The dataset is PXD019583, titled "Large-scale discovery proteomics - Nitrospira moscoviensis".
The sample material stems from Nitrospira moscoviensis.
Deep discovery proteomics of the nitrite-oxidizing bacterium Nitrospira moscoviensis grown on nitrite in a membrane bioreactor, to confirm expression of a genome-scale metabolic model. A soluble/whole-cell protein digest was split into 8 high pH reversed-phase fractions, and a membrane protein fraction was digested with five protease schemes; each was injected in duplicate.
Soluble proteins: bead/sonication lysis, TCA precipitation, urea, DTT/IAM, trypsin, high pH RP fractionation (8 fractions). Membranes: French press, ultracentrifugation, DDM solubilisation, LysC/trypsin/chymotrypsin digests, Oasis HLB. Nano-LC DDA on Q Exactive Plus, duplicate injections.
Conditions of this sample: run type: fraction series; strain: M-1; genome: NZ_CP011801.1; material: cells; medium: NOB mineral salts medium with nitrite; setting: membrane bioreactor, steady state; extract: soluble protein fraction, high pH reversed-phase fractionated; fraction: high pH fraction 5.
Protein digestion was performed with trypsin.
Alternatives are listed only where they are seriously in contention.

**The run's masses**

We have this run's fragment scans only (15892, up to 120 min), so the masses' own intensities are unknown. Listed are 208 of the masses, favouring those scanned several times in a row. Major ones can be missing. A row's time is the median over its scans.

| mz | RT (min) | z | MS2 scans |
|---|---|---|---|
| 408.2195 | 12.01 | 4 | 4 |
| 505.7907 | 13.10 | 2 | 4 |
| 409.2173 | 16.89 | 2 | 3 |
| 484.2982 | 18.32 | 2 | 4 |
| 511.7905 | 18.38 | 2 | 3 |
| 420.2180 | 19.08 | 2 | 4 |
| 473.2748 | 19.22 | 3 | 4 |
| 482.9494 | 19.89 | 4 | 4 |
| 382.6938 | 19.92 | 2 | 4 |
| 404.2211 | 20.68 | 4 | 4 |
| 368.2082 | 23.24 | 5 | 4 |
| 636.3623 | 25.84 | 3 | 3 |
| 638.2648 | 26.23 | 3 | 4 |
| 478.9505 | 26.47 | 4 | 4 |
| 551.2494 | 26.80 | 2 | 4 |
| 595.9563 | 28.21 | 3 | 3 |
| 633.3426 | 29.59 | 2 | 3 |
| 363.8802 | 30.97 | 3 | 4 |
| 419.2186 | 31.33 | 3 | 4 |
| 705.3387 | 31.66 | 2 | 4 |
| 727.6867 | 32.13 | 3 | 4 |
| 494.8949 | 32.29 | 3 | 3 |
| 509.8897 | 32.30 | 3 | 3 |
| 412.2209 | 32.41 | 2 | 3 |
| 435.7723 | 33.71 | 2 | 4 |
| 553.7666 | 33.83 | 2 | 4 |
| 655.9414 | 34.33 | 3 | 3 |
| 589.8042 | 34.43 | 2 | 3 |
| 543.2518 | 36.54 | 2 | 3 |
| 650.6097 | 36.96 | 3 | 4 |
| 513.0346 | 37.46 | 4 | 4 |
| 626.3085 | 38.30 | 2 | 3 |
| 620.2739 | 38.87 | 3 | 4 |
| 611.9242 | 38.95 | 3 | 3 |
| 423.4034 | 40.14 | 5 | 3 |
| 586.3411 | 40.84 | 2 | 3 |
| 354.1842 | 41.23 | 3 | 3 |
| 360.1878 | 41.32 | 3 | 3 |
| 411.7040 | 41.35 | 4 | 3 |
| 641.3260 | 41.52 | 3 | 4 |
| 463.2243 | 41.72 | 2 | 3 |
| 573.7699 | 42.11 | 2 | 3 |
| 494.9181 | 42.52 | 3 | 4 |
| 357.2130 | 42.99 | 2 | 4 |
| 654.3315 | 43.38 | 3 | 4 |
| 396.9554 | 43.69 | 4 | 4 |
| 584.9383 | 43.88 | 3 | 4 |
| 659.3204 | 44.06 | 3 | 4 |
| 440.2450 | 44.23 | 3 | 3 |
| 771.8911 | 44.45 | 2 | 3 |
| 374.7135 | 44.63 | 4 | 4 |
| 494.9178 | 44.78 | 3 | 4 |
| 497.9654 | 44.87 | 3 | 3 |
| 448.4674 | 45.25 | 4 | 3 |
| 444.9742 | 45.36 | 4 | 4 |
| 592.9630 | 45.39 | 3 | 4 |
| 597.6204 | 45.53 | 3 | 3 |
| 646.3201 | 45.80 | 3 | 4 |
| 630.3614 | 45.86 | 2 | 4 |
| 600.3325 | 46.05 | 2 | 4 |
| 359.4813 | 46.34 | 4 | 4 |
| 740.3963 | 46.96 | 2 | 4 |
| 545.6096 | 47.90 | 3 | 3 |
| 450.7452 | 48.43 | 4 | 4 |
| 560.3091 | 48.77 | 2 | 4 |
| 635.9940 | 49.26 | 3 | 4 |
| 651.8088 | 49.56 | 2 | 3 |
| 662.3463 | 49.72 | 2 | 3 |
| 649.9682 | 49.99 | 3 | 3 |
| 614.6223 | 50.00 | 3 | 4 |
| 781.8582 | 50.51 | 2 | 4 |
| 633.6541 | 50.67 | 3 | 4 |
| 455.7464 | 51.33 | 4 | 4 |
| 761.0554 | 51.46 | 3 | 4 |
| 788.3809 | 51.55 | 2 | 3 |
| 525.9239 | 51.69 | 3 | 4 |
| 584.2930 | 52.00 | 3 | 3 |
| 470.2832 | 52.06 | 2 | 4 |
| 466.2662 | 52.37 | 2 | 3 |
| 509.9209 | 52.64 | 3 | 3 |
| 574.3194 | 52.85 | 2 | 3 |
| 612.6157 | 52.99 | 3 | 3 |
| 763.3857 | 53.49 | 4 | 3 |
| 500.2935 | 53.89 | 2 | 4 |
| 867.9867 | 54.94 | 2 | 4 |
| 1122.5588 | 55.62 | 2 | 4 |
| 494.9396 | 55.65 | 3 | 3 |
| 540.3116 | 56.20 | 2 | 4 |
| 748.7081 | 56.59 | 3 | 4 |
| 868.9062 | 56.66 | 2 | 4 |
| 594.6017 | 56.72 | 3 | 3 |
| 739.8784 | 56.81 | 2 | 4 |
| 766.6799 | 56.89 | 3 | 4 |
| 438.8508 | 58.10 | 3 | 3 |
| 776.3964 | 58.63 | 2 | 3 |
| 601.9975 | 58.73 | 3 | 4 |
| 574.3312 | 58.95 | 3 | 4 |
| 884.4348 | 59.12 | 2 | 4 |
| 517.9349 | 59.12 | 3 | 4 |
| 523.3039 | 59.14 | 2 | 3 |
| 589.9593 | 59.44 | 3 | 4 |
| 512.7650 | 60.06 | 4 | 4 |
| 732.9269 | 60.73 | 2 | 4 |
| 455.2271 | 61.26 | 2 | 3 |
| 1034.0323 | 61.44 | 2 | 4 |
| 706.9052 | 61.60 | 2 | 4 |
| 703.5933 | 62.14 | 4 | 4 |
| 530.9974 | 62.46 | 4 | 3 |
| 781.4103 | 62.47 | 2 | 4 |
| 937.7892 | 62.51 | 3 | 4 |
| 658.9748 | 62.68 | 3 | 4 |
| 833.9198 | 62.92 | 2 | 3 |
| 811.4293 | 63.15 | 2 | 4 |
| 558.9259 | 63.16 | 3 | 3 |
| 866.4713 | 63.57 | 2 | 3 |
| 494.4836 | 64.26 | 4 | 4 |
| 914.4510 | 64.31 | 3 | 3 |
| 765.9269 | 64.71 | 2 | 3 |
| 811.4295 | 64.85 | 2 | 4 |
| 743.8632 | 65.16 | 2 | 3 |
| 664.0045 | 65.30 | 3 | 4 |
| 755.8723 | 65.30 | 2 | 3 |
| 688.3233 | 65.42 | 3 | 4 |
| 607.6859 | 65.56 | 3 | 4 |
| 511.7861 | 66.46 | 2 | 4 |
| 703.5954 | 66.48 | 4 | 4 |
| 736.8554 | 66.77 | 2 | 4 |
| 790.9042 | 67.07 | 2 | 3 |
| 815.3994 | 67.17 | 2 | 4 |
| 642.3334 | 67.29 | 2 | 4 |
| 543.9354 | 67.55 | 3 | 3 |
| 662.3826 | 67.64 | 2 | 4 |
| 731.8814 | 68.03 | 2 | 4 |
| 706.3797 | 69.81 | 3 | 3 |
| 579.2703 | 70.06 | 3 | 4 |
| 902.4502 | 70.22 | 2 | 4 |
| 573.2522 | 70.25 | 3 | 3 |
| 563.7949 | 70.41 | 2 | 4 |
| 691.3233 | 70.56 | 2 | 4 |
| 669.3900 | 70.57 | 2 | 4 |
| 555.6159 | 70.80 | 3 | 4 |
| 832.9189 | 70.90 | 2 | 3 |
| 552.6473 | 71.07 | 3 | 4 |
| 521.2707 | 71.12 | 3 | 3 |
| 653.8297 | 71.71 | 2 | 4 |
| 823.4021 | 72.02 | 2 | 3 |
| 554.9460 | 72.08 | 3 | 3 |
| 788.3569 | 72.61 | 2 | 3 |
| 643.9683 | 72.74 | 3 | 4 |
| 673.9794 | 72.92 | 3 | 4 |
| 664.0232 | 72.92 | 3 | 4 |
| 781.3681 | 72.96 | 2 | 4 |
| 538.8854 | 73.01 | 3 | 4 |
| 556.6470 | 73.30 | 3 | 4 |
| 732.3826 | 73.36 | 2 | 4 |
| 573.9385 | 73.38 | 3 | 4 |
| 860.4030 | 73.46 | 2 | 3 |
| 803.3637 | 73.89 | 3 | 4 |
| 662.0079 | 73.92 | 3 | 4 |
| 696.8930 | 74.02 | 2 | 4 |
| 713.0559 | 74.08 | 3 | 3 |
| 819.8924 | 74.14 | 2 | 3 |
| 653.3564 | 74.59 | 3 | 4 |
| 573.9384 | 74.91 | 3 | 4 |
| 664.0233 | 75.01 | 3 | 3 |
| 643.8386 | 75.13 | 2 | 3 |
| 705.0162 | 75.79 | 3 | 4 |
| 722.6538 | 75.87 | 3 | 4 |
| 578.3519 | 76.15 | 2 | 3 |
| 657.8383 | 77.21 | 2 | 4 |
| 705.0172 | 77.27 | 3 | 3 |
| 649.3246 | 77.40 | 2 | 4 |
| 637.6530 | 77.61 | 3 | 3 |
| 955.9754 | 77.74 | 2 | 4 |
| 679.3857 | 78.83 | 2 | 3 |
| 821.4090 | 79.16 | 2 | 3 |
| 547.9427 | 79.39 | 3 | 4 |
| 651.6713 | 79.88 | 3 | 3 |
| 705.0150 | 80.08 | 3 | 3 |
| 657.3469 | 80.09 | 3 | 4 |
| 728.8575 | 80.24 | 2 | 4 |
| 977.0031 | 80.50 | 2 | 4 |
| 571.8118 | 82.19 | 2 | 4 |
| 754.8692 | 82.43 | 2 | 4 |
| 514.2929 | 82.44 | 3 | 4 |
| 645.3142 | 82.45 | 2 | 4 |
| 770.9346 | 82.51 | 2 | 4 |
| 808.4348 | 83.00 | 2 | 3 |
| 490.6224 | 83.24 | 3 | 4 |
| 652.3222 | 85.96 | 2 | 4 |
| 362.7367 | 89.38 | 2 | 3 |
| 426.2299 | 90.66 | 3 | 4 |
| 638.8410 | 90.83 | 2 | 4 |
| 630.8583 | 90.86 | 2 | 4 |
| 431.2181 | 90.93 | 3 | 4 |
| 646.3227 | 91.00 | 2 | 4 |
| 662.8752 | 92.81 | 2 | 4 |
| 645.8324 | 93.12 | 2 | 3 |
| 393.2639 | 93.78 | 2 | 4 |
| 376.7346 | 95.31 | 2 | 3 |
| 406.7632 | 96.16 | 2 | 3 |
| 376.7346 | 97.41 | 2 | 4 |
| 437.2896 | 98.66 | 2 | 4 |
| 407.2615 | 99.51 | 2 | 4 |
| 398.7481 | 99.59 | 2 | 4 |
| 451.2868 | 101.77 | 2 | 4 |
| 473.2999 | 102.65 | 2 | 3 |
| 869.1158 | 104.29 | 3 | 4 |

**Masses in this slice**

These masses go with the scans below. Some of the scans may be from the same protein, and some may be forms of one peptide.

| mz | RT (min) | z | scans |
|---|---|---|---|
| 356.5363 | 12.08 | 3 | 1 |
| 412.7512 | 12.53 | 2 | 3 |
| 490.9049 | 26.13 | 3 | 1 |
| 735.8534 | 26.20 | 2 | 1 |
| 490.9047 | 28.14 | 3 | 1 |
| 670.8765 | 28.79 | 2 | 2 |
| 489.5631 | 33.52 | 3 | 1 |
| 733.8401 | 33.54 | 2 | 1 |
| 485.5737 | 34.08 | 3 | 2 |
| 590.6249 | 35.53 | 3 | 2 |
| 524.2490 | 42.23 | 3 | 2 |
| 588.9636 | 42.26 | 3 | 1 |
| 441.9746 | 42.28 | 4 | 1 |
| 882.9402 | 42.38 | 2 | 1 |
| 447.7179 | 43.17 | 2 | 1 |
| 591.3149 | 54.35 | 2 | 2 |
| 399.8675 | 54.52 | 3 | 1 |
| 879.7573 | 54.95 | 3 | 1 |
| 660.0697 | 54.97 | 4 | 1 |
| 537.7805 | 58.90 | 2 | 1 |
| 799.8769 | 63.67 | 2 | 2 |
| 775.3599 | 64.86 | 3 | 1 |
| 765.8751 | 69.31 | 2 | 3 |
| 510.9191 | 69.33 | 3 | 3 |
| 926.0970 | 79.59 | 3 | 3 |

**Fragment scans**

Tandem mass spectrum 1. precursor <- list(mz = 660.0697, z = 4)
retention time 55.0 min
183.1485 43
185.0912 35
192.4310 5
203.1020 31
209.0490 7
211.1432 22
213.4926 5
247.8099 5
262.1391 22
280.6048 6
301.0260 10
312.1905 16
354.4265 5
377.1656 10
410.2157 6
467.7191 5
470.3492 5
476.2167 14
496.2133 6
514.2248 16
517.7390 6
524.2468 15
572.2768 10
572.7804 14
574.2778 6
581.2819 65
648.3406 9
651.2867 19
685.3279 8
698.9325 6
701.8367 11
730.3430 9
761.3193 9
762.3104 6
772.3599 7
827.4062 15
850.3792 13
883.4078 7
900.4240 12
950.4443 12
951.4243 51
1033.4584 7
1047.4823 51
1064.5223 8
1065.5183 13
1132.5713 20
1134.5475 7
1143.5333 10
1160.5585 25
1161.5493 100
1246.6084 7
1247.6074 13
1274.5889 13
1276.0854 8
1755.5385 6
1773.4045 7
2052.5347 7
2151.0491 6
Sequence: TTNPFVRPDDYGIPITAQHHDDK (prob. 90%)
From: Putative Nitrite oxidoreductase, alpha subunit (NITMOv2_4538, A0A0K2GJY5)
Matched peaks:
183.1485	IP-28 internal
185.0912	b(2)-18
203.1020	b(2)
211.1432	IP internal
262.1391	y(2)
312.1905	PIT internal
377.1656	y(3)
476.2167	y(8)(2+)
496.2133	y(4)-18
514.2248	y(4)
524.2468	y(9)-17(2+)
572.2768	b(10)(2+)
572.7804	b(10)(2+) isotope
581.2819	y(10)(2+)
648.3406	PITAQH internal
651.2867	y(5)
730.3430	b(13)-17(2+)
762.3104	y(6)-17
850.3792	y(7)
951.4243	y(8)
1047.4823	y(9)-17
1143.5333	b(10)

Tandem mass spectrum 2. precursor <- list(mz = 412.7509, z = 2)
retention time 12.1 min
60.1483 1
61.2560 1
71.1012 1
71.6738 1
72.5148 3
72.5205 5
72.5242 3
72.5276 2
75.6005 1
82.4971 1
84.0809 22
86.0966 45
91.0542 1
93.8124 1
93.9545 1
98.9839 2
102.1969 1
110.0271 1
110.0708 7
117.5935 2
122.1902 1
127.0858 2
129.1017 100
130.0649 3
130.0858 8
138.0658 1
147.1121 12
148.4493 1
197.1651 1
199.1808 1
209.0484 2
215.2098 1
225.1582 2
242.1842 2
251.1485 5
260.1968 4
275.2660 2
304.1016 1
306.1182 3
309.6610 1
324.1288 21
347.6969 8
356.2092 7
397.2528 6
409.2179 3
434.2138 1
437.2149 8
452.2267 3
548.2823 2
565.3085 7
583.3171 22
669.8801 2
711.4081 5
Sequence: GEHIKIK (prob. 60%)
From: Putative Nitrite oxidoreductase, alpha subunit (NITMOv2_4538, A0A0K2GJY5), if the peptide is right
Matched peaks:
84.0809	K-17 immonium
86.0966	L/I immonium
110.0708	H immonium
129.1017	y(1)-18
130.0858	y(1)-17
147.1121	y(1)
242.1842	y(2)-18
260.1968	y(2)
306.1182	b(3)-18
324.1288	b(3)
409.2179	a(4)
437.2149	b(4)
548.2823	b(5)-17
565.3085	b(5)

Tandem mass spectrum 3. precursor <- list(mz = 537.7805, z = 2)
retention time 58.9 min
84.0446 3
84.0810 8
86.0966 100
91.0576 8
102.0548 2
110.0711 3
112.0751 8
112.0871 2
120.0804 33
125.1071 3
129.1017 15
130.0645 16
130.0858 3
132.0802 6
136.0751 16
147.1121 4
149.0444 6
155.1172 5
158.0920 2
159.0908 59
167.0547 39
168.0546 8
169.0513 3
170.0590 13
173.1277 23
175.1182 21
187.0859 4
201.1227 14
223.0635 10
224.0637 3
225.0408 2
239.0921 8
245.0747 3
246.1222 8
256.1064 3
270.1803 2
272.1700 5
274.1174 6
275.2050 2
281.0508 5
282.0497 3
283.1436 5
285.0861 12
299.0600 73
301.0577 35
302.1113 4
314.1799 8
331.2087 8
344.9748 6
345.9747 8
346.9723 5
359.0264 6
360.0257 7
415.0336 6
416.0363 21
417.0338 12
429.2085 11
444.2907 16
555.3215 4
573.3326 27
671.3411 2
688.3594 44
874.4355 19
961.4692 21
Sequence: LSWDEIK(+27.99)R (prob. 90%)
From: Putative Nitrite oxidoreductase, alpha subunit (NITMOv2_4538, A0A0K2GJY5)
Matched peaks:
84.0446	E-18 immonium
86.0966	L/I immonium
102.0548	E immonium
112.0871	R-17 immonium
158.0920	y(1)-17
159.0908	W immonium
173.1277	a(2)
175.1182	y(1)
201.1227	b(2)
245.0747	DE internal
246.1222	SW-28 internal
256.1064	SW-18 internal
270.1803	IK(+27.99) internal
274.1174	SW internal
302.1113	WD internal
314.1799	y(2)-17
331.2087	y(2)
429.2085	y(6)-17(2+)
444.2907	y(3)
555.3215	y(4)-18
573.3326	y(4)
688.3594	y(5)
874.4355	y(6)
961.4692	y(7)

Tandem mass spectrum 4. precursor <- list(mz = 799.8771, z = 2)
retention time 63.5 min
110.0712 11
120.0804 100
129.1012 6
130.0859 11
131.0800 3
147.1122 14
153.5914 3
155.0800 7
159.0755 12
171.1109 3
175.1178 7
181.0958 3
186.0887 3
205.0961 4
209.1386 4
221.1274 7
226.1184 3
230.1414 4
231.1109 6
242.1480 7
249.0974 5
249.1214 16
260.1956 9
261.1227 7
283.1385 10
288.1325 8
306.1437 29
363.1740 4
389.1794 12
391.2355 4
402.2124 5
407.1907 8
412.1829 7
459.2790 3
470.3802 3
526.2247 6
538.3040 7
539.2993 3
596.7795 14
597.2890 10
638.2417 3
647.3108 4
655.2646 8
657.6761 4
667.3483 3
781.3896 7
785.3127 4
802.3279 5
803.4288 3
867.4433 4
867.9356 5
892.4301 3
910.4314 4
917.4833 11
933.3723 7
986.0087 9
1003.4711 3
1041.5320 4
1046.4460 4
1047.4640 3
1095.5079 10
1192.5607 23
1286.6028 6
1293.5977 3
Sequence: TGFTPGQENEFMIK (prob. 99%)
From: Putative Nitrite oxidoreductase, alpha subunit (NITMOv2_4538, A0A0K2GJY5)
Matched peaks:
120.0804	F immonium
129.1012	y(1)-18
130.0859	y(1)-17
131.0800	a(2)
147.1122	y(1)
155.0800	PG internal
159.0755	b(2)
205.0961	GF internal
221.1274	FT-28 internal
231.1109	FT-18 internal
249.1214	FT internal
260.1956	y(2)
283.1385	PGQ internal
288.1325	b(3)-18
306.1437	b(3)
389.1794	b(4)-18
391.2355	y(3)
407.1907	b(4)
412.1829	PGQE internal
526.2247	PGQEN internal
538.3040	y(4)
596.7795	y(10)(2+)
647.3108	y(11)(2+)
655.2646	PGQENE internal
667.3483	y(5)
781.3896	y(6)
910.4314	y(7)
1095.5079	y(9)
1192.5607	y(10)
1293.5977	y(11)

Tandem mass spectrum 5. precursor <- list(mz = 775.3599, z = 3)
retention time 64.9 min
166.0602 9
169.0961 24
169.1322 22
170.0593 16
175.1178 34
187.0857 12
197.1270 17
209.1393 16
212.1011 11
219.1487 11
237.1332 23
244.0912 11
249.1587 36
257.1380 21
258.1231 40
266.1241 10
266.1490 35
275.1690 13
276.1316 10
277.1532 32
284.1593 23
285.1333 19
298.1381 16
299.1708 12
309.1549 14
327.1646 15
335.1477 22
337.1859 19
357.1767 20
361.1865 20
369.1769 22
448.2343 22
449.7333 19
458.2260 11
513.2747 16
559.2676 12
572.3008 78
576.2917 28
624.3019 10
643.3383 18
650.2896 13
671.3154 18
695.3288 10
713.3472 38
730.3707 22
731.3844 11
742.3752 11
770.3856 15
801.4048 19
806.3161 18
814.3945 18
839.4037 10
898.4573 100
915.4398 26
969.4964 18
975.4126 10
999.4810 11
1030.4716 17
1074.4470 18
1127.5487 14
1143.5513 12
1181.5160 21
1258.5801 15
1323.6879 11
Sequence: YLVHFQDYDLDTTHQIC(+57.02)R (prob. 99%)
From: Putative Nitrite oxidoreductase, alpha subunit (NITMOv2_4538, A0A0K2GJY5)
Matched peaks:
175.1178	y(1)
249.1587	a(2)
277.1532	b(2)
335.1477	y(2)
357.1767	y(5)(2+)
448.2343	y(3)
458.2260	y(7)(2+)
513.2747	b(4)
559.2676	y(4)-17
576.2917	y(4)
650.2896	y(15)(3+)
713.3472	y(5)
770.3856	b(6)-18
814.3945	y(6)
915.4398	y(7)
1030.4716	y(8)
1143.5513	y(9)
1181.5160	b(9)
1258.5801	y(10)

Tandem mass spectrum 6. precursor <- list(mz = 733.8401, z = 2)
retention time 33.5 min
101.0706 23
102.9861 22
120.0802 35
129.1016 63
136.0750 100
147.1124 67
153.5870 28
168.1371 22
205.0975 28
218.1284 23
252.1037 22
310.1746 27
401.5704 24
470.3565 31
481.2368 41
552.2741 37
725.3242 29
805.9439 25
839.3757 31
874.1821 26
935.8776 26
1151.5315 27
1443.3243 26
Sequence: FGTGQHTWAGNYK (prob. 90%)
From: Putative Nitrite oxidoreductase, alpha subunit (NITMOv2_4538, A0A0K2GJY5)
Matched peaks:
101.0706	Q immonium
120.0802	F immonium
129.1016	y(1)-18
136.0750	Y immonium
147.1124	y(1)
205.0975	b(2)
310.1746	y(2)
481.2368	y(4)
552.2741	y(5)
725.3242	prec-17(2+)

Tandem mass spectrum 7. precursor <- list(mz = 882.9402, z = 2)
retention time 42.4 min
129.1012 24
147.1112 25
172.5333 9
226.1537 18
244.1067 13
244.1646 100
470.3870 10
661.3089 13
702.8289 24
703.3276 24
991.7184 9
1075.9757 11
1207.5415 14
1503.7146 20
Sequence: WGYQVDHHAINTVPK (prob. 90%)
From: Putative Nitrite oxidoreductase, alpha subunit (NITMOv2_4538, A0A0K2GJY5)
Matched peaks:
129.1012	y(1)-18
147.1112	y(1)
226.1537	y(2)-18
244.1067	b(2)
244.1646	y(2)
661.3089	b(11)(2+)
702.8289	b(12)-18(2+)
703.3276	b(12)-17(2+)
1207.5415	b(10)
1503.7146	b(13)-18

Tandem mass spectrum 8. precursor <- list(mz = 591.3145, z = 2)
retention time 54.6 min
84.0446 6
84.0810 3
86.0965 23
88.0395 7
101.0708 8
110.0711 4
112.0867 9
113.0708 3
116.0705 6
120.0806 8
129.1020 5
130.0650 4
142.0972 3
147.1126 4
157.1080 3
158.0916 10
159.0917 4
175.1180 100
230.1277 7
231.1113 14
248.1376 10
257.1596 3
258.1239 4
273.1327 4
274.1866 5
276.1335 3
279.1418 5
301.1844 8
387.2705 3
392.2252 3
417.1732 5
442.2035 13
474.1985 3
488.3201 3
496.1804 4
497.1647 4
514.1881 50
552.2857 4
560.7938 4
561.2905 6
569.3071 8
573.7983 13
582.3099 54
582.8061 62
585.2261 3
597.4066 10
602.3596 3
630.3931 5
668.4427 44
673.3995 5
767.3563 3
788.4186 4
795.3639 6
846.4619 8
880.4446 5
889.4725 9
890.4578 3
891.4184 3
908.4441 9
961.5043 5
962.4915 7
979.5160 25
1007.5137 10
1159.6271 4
Sequence: QFTDAPILVR, carrying a sodium ion in place of a proton (+21.982 Da) at an undetermined site (prob. 90%)
From: Putative Nitrite oxidoreductase, alpha subunit (NITMOv2_4538, A0A0K2GJY5)
Matched peaks:
84.0446	Q-17 immonium
86.0965	L/I immonium
101.0708	a(1)
112.0867	R-17 immonium
120.0806	F immonium
157.1080	y(1)-18
158.0916	y(1)-17
175.1180	y(1)
248.1376	a(2)
257.1596	y(2)-17
258.1239	b(2)-18
274.1866	y(2)
276.1335	b(2)
387.2705	y(3)
496.1804	b(4)-18
497.1647	b(4)-17
514.1881	b(4)
582.3099	prec-18(2+)
582.8061	prec-17(2+)
585.2261	b(5)
597.4066	y(5)
668.4427	y(6)
788.4186	y(7)-17
795.3639	b(7)
889.4725	y(8)-17
891.4184	b(8)-17
908.4441	b(8)
979.5160	a(9)
1007.5137	b(9)

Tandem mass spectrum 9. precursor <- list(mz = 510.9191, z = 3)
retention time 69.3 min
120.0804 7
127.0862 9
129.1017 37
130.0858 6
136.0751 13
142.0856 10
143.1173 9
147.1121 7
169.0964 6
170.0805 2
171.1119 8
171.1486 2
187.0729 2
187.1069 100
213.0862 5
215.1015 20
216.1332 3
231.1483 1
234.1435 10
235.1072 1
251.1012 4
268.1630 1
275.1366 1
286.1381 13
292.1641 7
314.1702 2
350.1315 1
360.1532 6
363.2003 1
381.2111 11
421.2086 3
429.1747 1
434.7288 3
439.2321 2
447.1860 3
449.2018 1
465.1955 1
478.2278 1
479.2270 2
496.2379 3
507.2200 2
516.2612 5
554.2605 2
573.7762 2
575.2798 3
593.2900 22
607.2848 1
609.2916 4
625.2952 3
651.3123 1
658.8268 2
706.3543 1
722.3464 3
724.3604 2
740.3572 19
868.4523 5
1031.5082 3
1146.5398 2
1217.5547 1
Sequence: DVVADYKFPDFSK (prob. 99%)
From: Putative Nitrite oxidoreductase, alpha subunit (NITMOv2_4538, A0A0K2GJY5)
Matched peaks:
120.0804	F immonium
129.1017	y(1)-18
130.0858	y(1)-17
136.0751	Y immonium
143.1173	VA-28 internal
147.1121	y(1)
171.1119	VA internal
187.1069	a(2)
213.0862	PD internal
215.1015	b(2)
216.1332	y(2)-18
234.1435	y(2)
235.1072	FS internal
286.1381	VAD internal
292.1641	YK internal
314.1702	b(3)
350.1315	ADY internal
360.1532	FPD internal
363.2003	y(3)-18
381.2111	y(3)
434.7288	y(7)(2+)
439.2321	YKF internal
447.1860	PDFS internal
449.2018	VADY internal
478.2278	y(4)-18
496.2379	y(4)
507.2200	FPDF internal
516.2612	y(8)(2+)
554.2605	DYKF internal
573.7762	y(9)(2+)
575.2798	y(5)-18
593.2900	y(5)
609.2916	y(10)(2+)
658.8268	y(11)(2+)
722.3464	y(6)-18
740.3572	y(6)
868.4523	y(7)
1031.5082	y(8)
1146.5398	y(9)

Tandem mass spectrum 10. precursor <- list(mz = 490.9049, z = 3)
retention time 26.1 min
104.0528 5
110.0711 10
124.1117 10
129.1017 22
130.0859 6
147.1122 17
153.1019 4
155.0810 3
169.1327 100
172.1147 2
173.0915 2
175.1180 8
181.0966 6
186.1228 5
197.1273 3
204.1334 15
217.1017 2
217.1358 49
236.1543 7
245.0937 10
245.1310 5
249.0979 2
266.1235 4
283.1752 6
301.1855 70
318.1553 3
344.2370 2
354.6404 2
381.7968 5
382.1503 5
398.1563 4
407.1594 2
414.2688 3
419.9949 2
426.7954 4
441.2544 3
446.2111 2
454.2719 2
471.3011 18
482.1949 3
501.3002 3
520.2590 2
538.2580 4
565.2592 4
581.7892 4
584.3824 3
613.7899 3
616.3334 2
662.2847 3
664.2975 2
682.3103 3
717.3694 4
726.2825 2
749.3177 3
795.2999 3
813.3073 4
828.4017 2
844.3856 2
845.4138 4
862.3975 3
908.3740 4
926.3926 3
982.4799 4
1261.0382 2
Sequence: LMPM(+15.99)HQTDSLPGK (prob. 99%)
From: Putative Nitrite oxidoreductase, alpha subunit (NITMOv2_4538, A0A0K2GJY5)
Matched peaks:
104.0528	M immonium
110.0711	H immonium
129.1017	y(1)-18
130.0859	y(1)-17
147.1122	y(1)
186.1228	y(2)-18
204.1334	y(2)
217.1358	a(2)
245.1310	b(2)
283.1752	y(3)-18
301.1855	y(3)
382.1503	PM(+15.99)H internal
414.2688	y(4)
482.1949	HQTD internal
501.3002	y(5)
565.2592	y(10)(2+)
581.7892	y(11)-64(2+)
613.7899	y(11)(2+)
616.3334	y(6)
717.3694	y(7)
726.2825	PM(+15.99)HQTD internal
828.4017	y(8)-17
982.4799	y(9)

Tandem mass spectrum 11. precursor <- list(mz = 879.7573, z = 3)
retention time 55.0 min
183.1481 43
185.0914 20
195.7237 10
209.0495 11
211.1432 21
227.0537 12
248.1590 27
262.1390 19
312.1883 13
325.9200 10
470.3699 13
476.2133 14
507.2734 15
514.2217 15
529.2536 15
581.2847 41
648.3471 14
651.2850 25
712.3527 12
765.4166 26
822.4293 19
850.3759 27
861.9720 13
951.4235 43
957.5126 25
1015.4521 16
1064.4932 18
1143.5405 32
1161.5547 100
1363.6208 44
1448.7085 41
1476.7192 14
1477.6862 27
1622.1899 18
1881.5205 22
Same neutral mass as scan 1, at another charge and at about the same time. Recurring here: that scan's b(10), y(2), y(4), y(5), y(7), y(8), y(8)(2+) and y(10)(2+).
Sequence: TTNPFVRPDDYGIPITAQHHDDK (prob. 90%)
From: Putative Nitrite oxidoreductase, alpha subunit (NITMOv2_4538, A0A0K2GJY5)
Matched peaks:
183.1481	IP-28 internal
185.0914	b(2)-18
211.1432	IP internal
262.1390	y(2)
312.1883	PIT internal
476.2133	y(8)(2+)
514.2217	y(4)
581.2847	y(10)(2+)
648.3471	PITAQH internal
651.2850	y(5)
850.3759	y(7)
951.4235	y(8)
1064.4932	y(9)
1143.5405	b(10)
1161.5547	y(10)
1363.6208	b(12)
1448.7085	a(13)
1476.7192	b(13)
1477.6862	y(13)-17

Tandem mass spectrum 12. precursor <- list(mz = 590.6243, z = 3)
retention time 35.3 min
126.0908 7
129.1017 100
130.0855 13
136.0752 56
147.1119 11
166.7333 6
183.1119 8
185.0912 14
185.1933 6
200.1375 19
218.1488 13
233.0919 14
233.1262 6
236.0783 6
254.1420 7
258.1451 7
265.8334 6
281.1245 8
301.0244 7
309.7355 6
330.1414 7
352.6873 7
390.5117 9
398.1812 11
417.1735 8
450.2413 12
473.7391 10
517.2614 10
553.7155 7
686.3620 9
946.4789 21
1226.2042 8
Sequence: AKYNPSYPYHVTMAK (prob. 90%)
From: Putative Nitrite oxidoreductase, alpha subunit (NITMOv2_4538, A0A0K2GJY5)
Matched peaks:
129.1017	y(1)-18
130.0855	y(1)-17
136.0752	Y immonium
147.1119	y(1)
183.1119	b(2)-17
200.1375	b(2)
218.1488	y(2)
398.1812	PYH internal
450.2413	y(4)
473.7391	y(8)(2+)
686.3620	y(6)
946.4789	y(8)

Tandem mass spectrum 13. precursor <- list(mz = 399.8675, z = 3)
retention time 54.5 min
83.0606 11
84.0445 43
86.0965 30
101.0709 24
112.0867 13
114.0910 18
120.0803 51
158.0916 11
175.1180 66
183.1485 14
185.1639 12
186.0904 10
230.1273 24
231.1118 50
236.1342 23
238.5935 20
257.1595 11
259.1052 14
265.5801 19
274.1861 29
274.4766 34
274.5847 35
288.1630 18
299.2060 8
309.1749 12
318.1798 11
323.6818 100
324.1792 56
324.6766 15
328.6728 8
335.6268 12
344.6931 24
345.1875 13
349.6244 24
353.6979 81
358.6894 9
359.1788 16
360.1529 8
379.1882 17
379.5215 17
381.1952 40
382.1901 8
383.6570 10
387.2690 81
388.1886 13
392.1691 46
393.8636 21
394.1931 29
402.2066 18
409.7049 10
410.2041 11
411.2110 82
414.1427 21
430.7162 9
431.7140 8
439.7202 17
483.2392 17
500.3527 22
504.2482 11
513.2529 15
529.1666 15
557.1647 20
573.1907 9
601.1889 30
Against scan 8, this peptide measures about 15.97 Da heavier. The peaks in common include scan 8's y(1), y(2) and y(3). Shifted by that mass: scan 8's b(5) to 601.1889.
Sequence: QFTDAPILVR with a calcium ion in place of two protons (+37.947 Da) (unlocalised) (prob. 90%)
From: Putative Nitrite oxidoreductase, alpha subunit (NITMOv2_4538, A0A0K2GJY5)
Matched peaks:
84.0445	Q-17 immonium
86.0965	L/I immonium
101.0709	a(1)
112.0867	R-17 immonium
120.0803	F immonium
158.0916	y(1)-17
175.1180	y(1)
257.1595	y(2)-17
259.1052	b(2)-17
274.1861	y(2)
274.4766	y(7)(3+)
299.2060	y(5)(2+)
360.1529	b(3)-17
387.2690	y(3)
393.8636	prec-18(3+)
394.1931	prec-17(3+)
402.2066	y(7)-18(2+)
411.2110	y(7)(2+)
500.3527	y(4)
573.1907	a(5)
601.1889	b(5)

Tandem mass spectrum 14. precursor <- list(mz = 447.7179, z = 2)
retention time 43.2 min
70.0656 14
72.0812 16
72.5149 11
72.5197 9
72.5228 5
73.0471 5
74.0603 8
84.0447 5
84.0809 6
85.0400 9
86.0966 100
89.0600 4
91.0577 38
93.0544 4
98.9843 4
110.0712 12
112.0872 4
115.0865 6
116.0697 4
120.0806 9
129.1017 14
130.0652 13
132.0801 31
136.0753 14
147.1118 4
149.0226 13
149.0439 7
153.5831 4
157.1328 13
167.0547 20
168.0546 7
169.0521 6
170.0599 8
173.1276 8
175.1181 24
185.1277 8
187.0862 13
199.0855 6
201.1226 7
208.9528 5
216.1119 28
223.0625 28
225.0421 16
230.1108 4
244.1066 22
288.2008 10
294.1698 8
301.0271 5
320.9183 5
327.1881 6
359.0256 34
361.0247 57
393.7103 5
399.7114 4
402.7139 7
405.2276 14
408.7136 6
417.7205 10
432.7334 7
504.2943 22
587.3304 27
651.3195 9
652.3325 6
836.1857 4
Sequence: GWM(+15.99)VMVR (prob. 98%)
From: Putative Nitrite oxidoreductase, alpha subunit (NITMOv2_4538, A0A0K2GJY5)
Matched peaks:
72.0812	V immonium
112.0872	R-17 immonium
175.1181	y(1)
216.1119	a(2)
244.1066	b(2)
405.2276	y(3)
504.2943	y(4)
587.3304	y(5)-64

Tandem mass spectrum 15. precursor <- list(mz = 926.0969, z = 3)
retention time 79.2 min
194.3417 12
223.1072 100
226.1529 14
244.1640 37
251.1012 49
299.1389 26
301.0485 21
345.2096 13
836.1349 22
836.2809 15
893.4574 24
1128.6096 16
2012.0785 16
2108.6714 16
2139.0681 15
Sequence: SYYYGEEVGYWNHGDTALIVNTPK (prob. 60%)
From: Putative Nitrite oxidoreductase, alpha subunit (NITMOv2_4538, A0A0K2GJY5), if the peptide is right
Matched peaks:
223.1072	a(2)
226.1529	y(2)-18
244.1640	y(2)
251.1012	b(2)
345.2096	y(3)
893.4574	y(16)(2+)
1128.6096	y(11)

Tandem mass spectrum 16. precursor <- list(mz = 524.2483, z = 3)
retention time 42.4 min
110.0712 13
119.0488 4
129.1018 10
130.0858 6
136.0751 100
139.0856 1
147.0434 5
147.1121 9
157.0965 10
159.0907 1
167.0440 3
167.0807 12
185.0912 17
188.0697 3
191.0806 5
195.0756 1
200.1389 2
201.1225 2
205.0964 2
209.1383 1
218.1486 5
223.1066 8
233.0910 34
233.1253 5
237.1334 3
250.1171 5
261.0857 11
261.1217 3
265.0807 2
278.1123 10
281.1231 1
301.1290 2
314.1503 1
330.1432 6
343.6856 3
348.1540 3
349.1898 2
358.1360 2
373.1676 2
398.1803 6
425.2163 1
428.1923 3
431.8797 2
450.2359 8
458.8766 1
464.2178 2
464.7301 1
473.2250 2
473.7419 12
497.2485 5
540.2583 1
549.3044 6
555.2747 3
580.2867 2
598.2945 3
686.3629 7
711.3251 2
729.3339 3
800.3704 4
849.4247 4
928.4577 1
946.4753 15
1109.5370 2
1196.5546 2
Compared with scan 12, the neutral mass is about 199.13 Da lighter. The peaks in common include that scan's y(1), y(2), y(4), y(6), y(8) and y(8)(2+).
Sequence: YNPSYPYHVTMAK (prob. 99%)
From: Putative Nitrite oxidoreductase, alpha subunit (NITMOv2_4538, A0A0K2GJY5)
Matched peaks:
110.0712	H immonium
129.1018	y(1)-18
130.0858	y(1)-17
136.0751	Y immonium
147.1121	y(1)
157.0965	PS-28 internal
167.0807	PS-18 internal
185.0912	PS internal
200.1389	y(2)-18
201.1225	y(2)-17
209.1383	HV-28 internal
218.1486	y(2)
233.1253	YP-28 internal
237.1334	HV internal
250.1171	a(2)
261.0857	b(2)-17
261.1217	YP internal
278.1123	b(2)
301.1290	YH internal
330.1432	PSY-18 internal
343.6856	y(6)(2+)
348.1540	PSY internal
349.1898	y(3)
358.1360	b(3)-17
398.1803	PYH internal
425.2163	y(7)(2+)
431.8797	y(11)(3+)
450.2359	y(4)
473.7419	y(8)(2+)
497.2485	PYHV internal
549.3044	y(5)
555.2747	y(9)(2+)
598.2945	PYHVT internal
686.3629	y(6)
729.3339	PYHVTM internal
849.4247	y(7)
946.4753	y(8)
1109.5370	y(9)

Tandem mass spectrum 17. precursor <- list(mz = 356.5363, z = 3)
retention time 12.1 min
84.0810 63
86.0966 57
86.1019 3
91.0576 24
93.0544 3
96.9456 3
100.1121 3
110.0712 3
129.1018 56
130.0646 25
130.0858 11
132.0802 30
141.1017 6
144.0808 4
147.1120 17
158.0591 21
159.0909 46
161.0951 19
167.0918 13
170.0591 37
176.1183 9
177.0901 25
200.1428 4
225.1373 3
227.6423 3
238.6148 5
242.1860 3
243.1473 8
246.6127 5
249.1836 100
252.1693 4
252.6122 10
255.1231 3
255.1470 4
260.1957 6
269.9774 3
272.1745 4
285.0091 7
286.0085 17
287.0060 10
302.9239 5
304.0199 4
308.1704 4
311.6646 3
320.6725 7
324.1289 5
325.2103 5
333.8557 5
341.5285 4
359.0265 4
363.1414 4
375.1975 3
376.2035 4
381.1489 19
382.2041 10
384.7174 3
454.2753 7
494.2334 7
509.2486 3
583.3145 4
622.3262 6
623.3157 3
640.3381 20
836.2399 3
Sequence: WLKGEH(+57.02)IK (prob. 90%)
From: Putative Nitrite oxidoreductase, alpha subunit (NITMOv2_4538, A0A0K2GJY5)
Matched peaks:
84.0810	K-17 immonium
86.0966	L/I immonium
110.0712	H immonium
129.1018	y(1)-18
130.0858	y(1)-17
147.1120	y(1)
159.0909	W immonium
227.6423	y(3)(2+)
242.1860	y(2)-18
243.1473	b(4)(2+)
260.1957	y(2)
272.1745	a(2)
311.6646	y(5)-18(2+)
320.6725	y(5)(2+)
363.1414	GEH(+57.02)-18 internal
376.2035	y(6)-17(2+)
381.1489	GEH(+57.02) internal
384.7174	y(6)(2+)
454.2753	y(3)
494.2334	GEH(+57.02)I internal
583.3145	y(4)
622.3262	y(5)-18
623.3157	y(5)-17
640.3381	y(5)

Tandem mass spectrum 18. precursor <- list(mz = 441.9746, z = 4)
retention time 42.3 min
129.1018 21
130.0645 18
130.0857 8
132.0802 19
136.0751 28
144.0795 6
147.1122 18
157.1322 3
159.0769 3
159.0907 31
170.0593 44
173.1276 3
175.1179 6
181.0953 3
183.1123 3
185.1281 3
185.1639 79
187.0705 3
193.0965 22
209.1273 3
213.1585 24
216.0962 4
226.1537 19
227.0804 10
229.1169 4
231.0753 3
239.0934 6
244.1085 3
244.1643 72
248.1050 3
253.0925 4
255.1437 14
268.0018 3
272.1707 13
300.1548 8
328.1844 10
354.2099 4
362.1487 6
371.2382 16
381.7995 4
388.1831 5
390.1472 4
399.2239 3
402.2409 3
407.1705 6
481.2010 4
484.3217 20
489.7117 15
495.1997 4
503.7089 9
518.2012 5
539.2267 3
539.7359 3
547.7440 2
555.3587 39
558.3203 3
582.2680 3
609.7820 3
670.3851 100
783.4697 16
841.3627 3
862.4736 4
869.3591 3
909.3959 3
The same neutral mass as scan 7, in a different charge state and at about the same time. Recurring here: scan 7's b(2), y(1) and y(2).
Sequence: WGYQVDHHAINTVPK (prob. 90%)
From: Putative Nitrite oxidoreductase, alpha subunit (NITMOv2_4538, A0A0K2GJY5)
Matched peaks:
129.1018	y(1)-18
130.0857	y(1)-17
136.0751	Y immonium
147.1122	y(1)
159.0907	W immonium
226.1537	y(2)-18
244.1085	b(2)
244.1643	y(2)
407.1705	b(3)
503.7089	b(8)-17(2+)
518.2012	b(4)-17
539.2267	b(9)-17(2+)
547.7440	b(9)(2+)
558.3203	y(5)
862.4736	y(8)-17
869.3591	b(7)-17
Probably co-isolated: VLDAIVPR, charge 2, m/z 441.77; its peaks: y(1) 175.1179, b(2) 213.1585, y(2) 272.1707, b(3) 328.1844, y(3) 371.2382, b(4) 399.2239, y(4) 484.3217, y(5) 555.3587, y(6) 670.3851, y(7) 783.4697

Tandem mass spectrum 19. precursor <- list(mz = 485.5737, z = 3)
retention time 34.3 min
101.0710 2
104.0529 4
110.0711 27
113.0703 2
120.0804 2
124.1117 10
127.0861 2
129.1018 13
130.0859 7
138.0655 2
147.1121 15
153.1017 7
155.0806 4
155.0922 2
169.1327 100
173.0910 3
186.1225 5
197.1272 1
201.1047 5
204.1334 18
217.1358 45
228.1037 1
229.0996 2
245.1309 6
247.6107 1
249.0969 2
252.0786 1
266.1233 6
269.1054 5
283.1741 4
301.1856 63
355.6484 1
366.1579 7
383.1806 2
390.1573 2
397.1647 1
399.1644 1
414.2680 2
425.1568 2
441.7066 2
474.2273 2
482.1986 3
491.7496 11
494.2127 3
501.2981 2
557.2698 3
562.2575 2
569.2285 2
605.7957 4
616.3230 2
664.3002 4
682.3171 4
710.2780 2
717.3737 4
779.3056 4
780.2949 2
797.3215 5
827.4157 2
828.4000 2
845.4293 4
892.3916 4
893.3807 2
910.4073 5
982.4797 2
Against scan 10, this peptide measures about 15.99 Da lighter. Shared peaks include scan 10's b(2), y(1), y(2), y(3), y(4), y(5), y(6) and y(7). Shifted by that mass, divided by the ion's charge: scan 10's y(10)(2+) to 557.2698, y(11)(2+) to 605.7957.
Sequence: LMPMHQTDSLPGK (prob. 99%)
From: Putative Nitrite oxidoreductase, alpha subunit (NITMOv2_4538, A0A0K2GJY5)
Matched peaks:
101.0710	Q immonium
104.0529	M immonium
110.0711	H immonium
127.0861	PG-28 internal
129.1018	y(1)-18
130.0859	y(1)-17
147.1121	y(1)
155.0806	PG internal
186.1225	y(2)-18
201.1047	MP-28 internal
204.1334	y(2)
217.1358	a(2)
229.0996	MP internal
245.1309	b(2)
266.1233	HQ internal
269.1054	MH internal
283.1741	y(3)-18
301.1856	y(3)
366.1579	PMH internal
397.1647	MHQ internal
414.2680	y(4)
482.1986	HQTD internal
491.7496	y(9)(2+)
494.2127	PMHQ internal
501.2981	y(5)
557.2698	y(10)(2+)
605.7957	y(11)(2+)
616.3230	y(6)
717.3737	y(7)
827.4157	y(8)-18
828.4000	y(8)-17
845.4293	y(8)

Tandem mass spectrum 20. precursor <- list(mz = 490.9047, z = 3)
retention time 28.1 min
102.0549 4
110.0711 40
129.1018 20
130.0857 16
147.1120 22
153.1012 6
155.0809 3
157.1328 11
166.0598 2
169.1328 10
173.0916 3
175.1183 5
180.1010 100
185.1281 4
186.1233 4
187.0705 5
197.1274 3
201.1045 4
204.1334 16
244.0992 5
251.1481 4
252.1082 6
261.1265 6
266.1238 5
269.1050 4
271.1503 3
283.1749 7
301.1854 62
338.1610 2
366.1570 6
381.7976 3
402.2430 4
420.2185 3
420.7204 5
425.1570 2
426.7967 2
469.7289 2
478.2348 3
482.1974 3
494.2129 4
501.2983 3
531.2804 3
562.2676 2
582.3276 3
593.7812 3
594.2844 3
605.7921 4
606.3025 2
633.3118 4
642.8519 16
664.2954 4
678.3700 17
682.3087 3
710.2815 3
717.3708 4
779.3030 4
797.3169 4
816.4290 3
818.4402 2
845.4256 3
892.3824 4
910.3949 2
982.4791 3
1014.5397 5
The same precursor as scan 10, but 2 min later. A modification may sit on another residue here, which would move the fragments between the two sites. Recurring here: scan 10's y(1), y(2), y(3), y(5), y(7) and y(9).
Sequence: LM(+15.99)PMHQTDSLPGK (prob. 99%)
From: Putative Nitrite oxidoreductase, alpha subunit (NITMOv2_4538, A0A0K2GJY5)
Matched peaks:
110.0711	H immonium
129.1018	y(1)-18
130.0857	y(1)-17
147.1120	y(1)
186.1233	y(2)-18
197.1274	b(2)-64
204.1334	y(2)
251.1481	y(5)(2+)
261.1265	b(2)
283.1749	y(3)-18
301.1854	y(3)
366.1570	PMH internal
482.1974	HQTD internal
494.2129	PMHQ internal
501.2983	y(5)
605.7921	y(11)(2+)
710.2815	PMHQTD internal
717.3708	y(7)
845.4256	y(8)
982.4791	y(9)

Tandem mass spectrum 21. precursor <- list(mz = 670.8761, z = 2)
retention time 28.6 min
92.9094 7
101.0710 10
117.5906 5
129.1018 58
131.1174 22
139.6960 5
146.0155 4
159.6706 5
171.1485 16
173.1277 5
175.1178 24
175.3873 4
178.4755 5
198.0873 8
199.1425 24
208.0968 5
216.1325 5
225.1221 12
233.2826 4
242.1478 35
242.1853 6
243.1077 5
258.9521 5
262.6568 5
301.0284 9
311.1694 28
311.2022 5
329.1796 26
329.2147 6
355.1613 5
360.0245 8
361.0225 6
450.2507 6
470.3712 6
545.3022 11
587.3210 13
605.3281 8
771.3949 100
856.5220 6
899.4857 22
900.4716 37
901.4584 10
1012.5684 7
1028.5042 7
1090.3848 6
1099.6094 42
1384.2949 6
Sequence: IQSLKPEQIER (prob. 99%)
From: Putative Nitrite oxidoreductase, alpha subunit (NITMOv2_4538, A0A0K2GJY5)
Matched peaks:
101.0710	Q immonium
175.1178	y(1)
225.1221	b(2)-17
242.1478	b(2)
242.1853	LK internal
311.1694	b(3)-18
329.1796	b(3)
329.2147	SLK internal
355.1613	PEQ internal
450.2507	y(7)(2+)
545.3022	y(4)
605.3281	y(10)-18(2+)
771.3949	y(6)
899.4857	y(7)
1012.5684	y(8)
1099.6094	y(9)

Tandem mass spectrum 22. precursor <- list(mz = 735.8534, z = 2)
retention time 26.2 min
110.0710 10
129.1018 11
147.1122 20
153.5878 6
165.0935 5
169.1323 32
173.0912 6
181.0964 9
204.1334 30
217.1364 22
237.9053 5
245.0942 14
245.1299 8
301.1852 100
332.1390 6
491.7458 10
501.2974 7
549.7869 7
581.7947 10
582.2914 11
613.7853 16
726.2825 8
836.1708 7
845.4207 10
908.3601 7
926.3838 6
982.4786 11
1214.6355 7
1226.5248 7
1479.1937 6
The same neutral mass as scan 20, at another charge, but 2 min earlier. A modification may sit on another residue here, which would move the fragments between the two sites. Recurring here: that scan's y(1), y(2), y(3), y(5), y(8) and y(9).
Sequence: LMPM(+15.99)HQTDSLPGK (prob. 98%)
From: Putative Nitrite oxidoreductase, alpha subunit (NITMOv2_4538, A0A0K2GJY5)
Matched peaks:
110.0710	H immonium
129.1018	y(1)-18
147.1122	y(1)
204.1334	y(2)
217.1364	a(2)
245.0942	PM(+15.99) internal
245.1299	b(2)
301.1852	y(3)
491.7458	y(9)(2+)
501.2974	y(5)
613.7853	y(11)(2+)
726.2825	PM(+15.99)HQTD internal
845.4207	y(8)
982.4786	y(9)

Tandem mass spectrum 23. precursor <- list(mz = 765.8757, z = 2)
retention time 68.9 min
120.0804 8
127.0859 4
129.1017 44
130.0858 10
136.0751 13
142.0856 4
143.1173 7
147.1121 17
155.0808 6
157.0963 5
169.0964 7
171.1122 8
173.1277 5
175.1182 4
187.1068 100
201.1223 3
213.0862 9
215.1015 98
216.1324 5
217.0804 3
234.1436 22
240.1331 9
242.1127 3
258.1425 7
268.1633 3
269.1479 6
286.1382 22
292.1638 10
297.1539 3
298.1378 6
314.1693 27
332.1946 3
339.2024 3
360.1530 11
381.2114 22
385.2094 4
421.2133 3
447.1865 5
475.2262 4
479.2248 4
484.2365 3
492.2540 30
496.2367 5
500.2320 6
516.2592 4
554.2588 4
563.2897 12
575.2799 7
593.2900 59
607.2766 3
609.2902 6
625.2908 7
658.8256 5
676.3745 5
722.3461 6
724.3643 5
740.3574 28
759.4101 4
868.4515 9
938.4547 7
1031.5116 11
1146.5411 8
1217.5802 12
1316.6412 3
Same neutral mass as scan 9, at another charge and at about the same time. Recurring here: that scan's y(5), y(6), y(7), y(8), y(8)(2+), y(9), y(10)(2+) and y(11)(2+).
Sequence: DVVADYKFPDFSK (prob. 99%)
From: Putative Nitrite oxidoreductase, alpha subunit (NITMOv2_4538, A0A0K2GJY5)
Matched peaks:
120.0804	F immonium
129.1017	y(1)-18
130.0858	y(1)-17
136.0751	Y immonium
143.1173	VA-28 internal
147.1121	y(1)
171.1122	VA internal
187.1068	a(2)
213.0862	PD internal
215.1015	b(2)
216.1324	y(2)-18
234.1436	y(2)
286.1382	VAD internal
292.1638	YK internal
314.1693	b(3)
360.1530	FPD internal
381.2114	y(3)
385.2094	b(4)
447.1865	PDFS internal
496.2367	y(4)
500.2320	b(5)
516.2592	y(8)(2+)
554.2588	DYKF internal
575.2799	y(5)-18
593.2900	y(5)
609.2902	y(10)(2+)
658.8256	y(11)(2+)
722.3461	y(6)-18
740.3574	y(6)
868.4515	y(7)
938.4547	b(8)
1031.5116	y(8)
1146.5411	y(9)
1217.5802	y(10)
1316.6412	y(11)

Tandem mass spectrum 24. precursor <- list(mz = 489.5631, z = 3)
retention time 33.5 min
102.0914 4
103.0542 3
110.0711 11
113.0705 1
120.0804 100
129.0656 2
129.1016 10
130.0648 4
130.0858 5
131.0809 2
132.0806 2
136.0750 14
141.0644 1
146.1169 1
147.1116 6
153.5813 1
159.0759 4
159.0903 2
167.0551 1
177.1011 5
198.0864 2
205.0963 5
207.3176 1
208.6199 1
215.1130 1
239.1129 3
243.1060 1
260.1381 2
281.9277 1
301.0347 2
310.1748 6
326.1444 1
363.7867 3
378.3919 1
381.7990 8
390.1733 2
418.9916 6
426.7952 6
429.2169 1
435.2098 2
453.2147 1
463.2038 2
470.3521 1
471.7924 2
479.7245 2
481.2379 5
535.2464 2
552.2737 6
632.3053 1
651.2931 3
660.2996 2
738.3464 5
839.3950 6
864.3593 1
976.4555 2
Same neutral mass as scan 6, in a different charge state and at about the same time. The peaks in common include that scan's b(2), y(1), y(2), y(4) and y(5).
Sequence: FGTGQHTWAGNYK (prob. 99%)
From: Putative Nitrite oxidoreductase, alpha subunit (NITMOv2_4538, A0A0K2GJY5)
Matched peaks:
110.0711	H immonium
120.0804	F immonium
129.0656	AG internal
129.1016	y(1)-18
130.0858	y(1)-17
131.0809	GT-28 internal
136.0750	Y immonium
141.0644	GT-18 internal
147.1116	y(1)
159.0759	GT internal
159.0903	W immonium
177.1011	a(2)
205.0963	b(2)
239.1129	HT internal
243.1060	AGN internal
310.1748	y(2)
479.7245	y(8)-18(2+)
481.2379	y(4)
535.2464	y(5)-17
552.2737	y(5)
651.2931	y(12)-18(2+)
660.2996	y(12)(2+)
738.3464	y(6)
839.3950	y(7)
976.4555	y(8)

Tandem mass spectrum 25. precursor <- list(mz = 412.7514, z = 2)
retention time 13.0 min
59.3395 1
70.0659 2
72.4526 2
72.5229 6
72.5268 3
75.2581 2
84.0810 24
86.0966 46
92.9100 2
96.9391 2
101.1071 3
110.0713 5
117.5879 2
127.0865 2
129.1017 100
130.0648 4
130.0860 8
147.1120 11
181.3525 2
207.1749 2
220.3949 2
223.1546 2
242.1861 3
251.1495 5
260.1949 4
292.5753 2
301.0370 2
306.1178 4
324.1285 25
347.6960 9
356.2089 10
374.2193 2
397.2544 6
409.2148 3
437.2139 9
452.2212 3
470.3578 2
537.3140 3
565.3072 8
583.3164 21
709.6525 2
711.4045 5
Sequence: GEHIKIK (prob. 50%)
From: Putative Nitrite oxidoreductase, alpha subunit (NITMOv2_4538, A0A0K2GJY5), if the peptide is right
Matched peaks:
84.0810	K-17 immonium
86.0966	L/I immonium
101.1071	K immonium
110.0713	H immonium
129.1017	y(1)-18
130.0860	y(1)-17
147.1120	y(1)
242.1861	y(2)-18
260.1949	y(2)
306.1178	b(3)-18
324.1285	b(3)
409.2148	a(4)
437.2139	b(4)
537.3140	a(5)
565.3072	b(5)

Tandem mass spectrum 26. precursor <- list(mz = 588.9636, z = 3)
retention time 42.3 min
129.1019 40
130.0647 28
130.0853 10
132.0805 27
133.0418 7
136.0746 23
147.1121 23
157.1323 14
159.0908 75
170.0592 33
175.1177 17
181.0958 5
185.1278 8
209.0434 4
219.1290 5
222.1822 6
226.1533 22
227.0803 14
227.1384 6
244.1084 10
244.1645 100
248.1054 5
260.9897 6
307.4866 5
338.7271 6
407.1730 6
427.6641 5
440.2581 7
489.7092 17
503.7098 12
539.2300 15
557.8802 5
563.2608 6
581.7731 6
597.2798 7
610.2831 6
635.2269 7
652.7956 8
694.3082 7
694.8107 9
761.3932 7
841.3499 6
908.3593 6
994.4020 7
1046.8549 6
The same neutral mass as scan 18, in a different charge state and at about the same time. Recurring here: that scan's b(2), b(3), y(1) and y(2).
Sequence: WGYQVDHHAINTVPK (prob. 90%)
From: Putative Nitrite oxidoreductase, alpha subunit (NITMOv2_4538, A0A0K2GJY5)
Matched peaks:
129.1019	y(1)-18
130.0853	y(1)-17
136.0746	Y immonium
147.1121	y(1)
157.1323	AI-28 internal
159.0908	W immonium
185.1278	AI internal
226.1533	y(2)-18
227.1384	y(2)-17
244.1084	b(2)
244.1645	y(2)
407.1730	b(3)
440.2581	y(8)(2+)
503.7098	b(8)-17(2+)
539.2300	b(9)-17(2+)
652.7956	b(11)-17(2+)
761.3932	y(13)(2+)

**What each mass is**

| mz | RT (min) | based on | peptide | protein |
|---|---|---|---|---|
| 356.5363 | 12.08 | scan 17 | WLKGEH(+57.02)IK | Putative Nitrite oxidoreductase, alpha subunit (A0A0K2GJY5) |
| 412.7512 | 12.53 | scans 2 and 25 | GEHIKIK (uncertain) | Putative Nitrite oxidoreductase, alpha subunit (A0A0K2GJY5), if the peptide is right |
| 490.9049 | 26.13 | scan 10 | LMPM(+15.99)HQTDSLPGK | Putative Nitrite oxidoreductase, alpha subunit (A0A0K2GJY5) |
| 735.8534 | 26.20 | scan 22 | LMPM(+15.99)HQTDSLPGK | Putative Nitrite oxidoreductase, alpha subunit (A0A0K2GJY5) |
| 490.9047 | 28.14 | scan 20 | LM(+15.99)PMHQTDSLPGK | Putative Nitrite oxidoreductase, alpha subunit (A0A0K2GJY5) |
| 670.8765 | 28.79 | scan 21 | IQSLKPEQIER | Putative Nitrite oxidoreductase, alpha subunit (A0A0K2GJY5) |
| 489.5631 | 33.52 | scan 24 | FGTGQHTWAGNYK | Putative Nitrite oxidoreductase, alpha subunit (A0A0K2GJY5) |
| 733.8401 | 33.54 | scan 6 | FGTGQHTWAGNYK | Putative Nitrite oxidoreductase, alpha subunit (A0A0K2GJY5) |
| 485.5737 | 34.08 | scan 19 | LMPMHQTDSLPGK | Putative Nitrite oxidoreductase, alpha subunit (A0A0K2GJY5) |
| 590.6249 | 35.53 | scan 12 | AKYNPSYPYHVTMAK | Putative Nitrite oxidoreductase, alpha subunit (A0A0K2GJY5) |
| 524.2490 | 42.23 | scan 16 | YNPSYPYHVTMAK | Putative Nitrite oxidoreductase, alpha subunit (A0A0K2GJY5) |
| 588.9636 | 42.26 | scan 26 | WGYQVDHHAINTVPK | Putative Nitrite oxidoreductase, alpha subunit (A0A0K2GJY5) |
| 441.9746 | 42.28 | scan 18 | WGYQVDHHAINTVPK | Putative Nitrite oxidoreductase, alpha subunit (A0A0K2GJY5) |
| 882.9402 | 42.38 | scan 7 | WGYQVDHHAINTVPK | Putative Nitrite oxidoreductase, alpha subunit (A0A0K2GJY5) |
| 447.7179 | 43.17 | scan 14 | GWM(+15.99)VMVR | Putative Nitrite oxidoreductase, alpha subunit (A0A0K2GJY5) |
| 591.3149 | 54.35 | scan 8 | QFTDAPILVR, carrying a sodium ion in place of a proton (+21.982 Da) at an undetermined site | Putative Nitrite oxidoreductase, alpha subunit (A0A0K2GJY5) |
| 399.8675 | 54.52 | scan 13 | QFTDAPILVR + a calcium ion in place of two protons (+37.947 Da) (site open) | Putative Nitrite oxidoreductase, alpha subunit (A0A0K2GJY5) |
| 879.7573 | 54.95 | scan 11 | TTNPFVRPDDYGIPITAQHHDDK | Putative Nitrite oxidoreductase, alpha subunit (A0A0K2GJY5) |
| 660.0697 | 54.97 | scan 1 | TTNPFVRPDDYGIPITAQHHDDK | Putative Nitrite oxidoreductase, alpha subunit (A0A0K2GJY5) |
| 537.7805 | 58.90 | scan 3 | LSWDEIK(+27.99)R | Putative Nitrite oxidoreductase, alpha subunit (A0A0K2GJY5) |
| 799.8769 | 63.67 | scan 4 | TGFTPGQENEFMIK | Putative Nitrite oxidoreductase, alpha subunit (A0A0K2GJY5) |
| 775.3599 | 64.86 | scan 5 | YLVHFQDYDLDTTHQIC(+57.02)R | Putative Nitrite oxidoreductase, alpha subunit (A0A0K2GJY5) |
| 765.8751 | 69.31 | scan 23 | DVVADYKFPDFSK | Putative Nitrite oxidoreductase, alpha subunit (A0A0K2GJY5) |
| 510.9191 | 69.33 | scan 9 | DVVADYKFPDFSK | Putative Nitrite oxidoreductase, alpha subunit (A0A0K2GJY5) |
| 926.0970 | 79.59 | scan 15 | SYYYGEEVGYWNHGDTALIVNTPK (uncertain) | Putative Nitrite oxidoreductase, alpha subunit (A0A0K2GJY5), if the peptide is right |

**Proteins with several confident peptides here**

- Scans 1, 3, 4, 5, 6, 7, 8, 9, 10, 11, 12, 13, 14, 16, 17, 18, 19, 20, 21, 22, 23, 24 and 26: 14 peptides of Putative Nitrite oxidoreductase, alpha subunit (NITMOv2_4538, A0A0K2GJY5). These scans cover residues 380-389, 400-412, 418-428, 486-503, 556-568, 794-800, 859-881, 888-895, 1001-1015, 1061-1073, 1082-1096 and 1121-1142 of its 1145 residues. Scans 2, 15 and 25 may belong here too.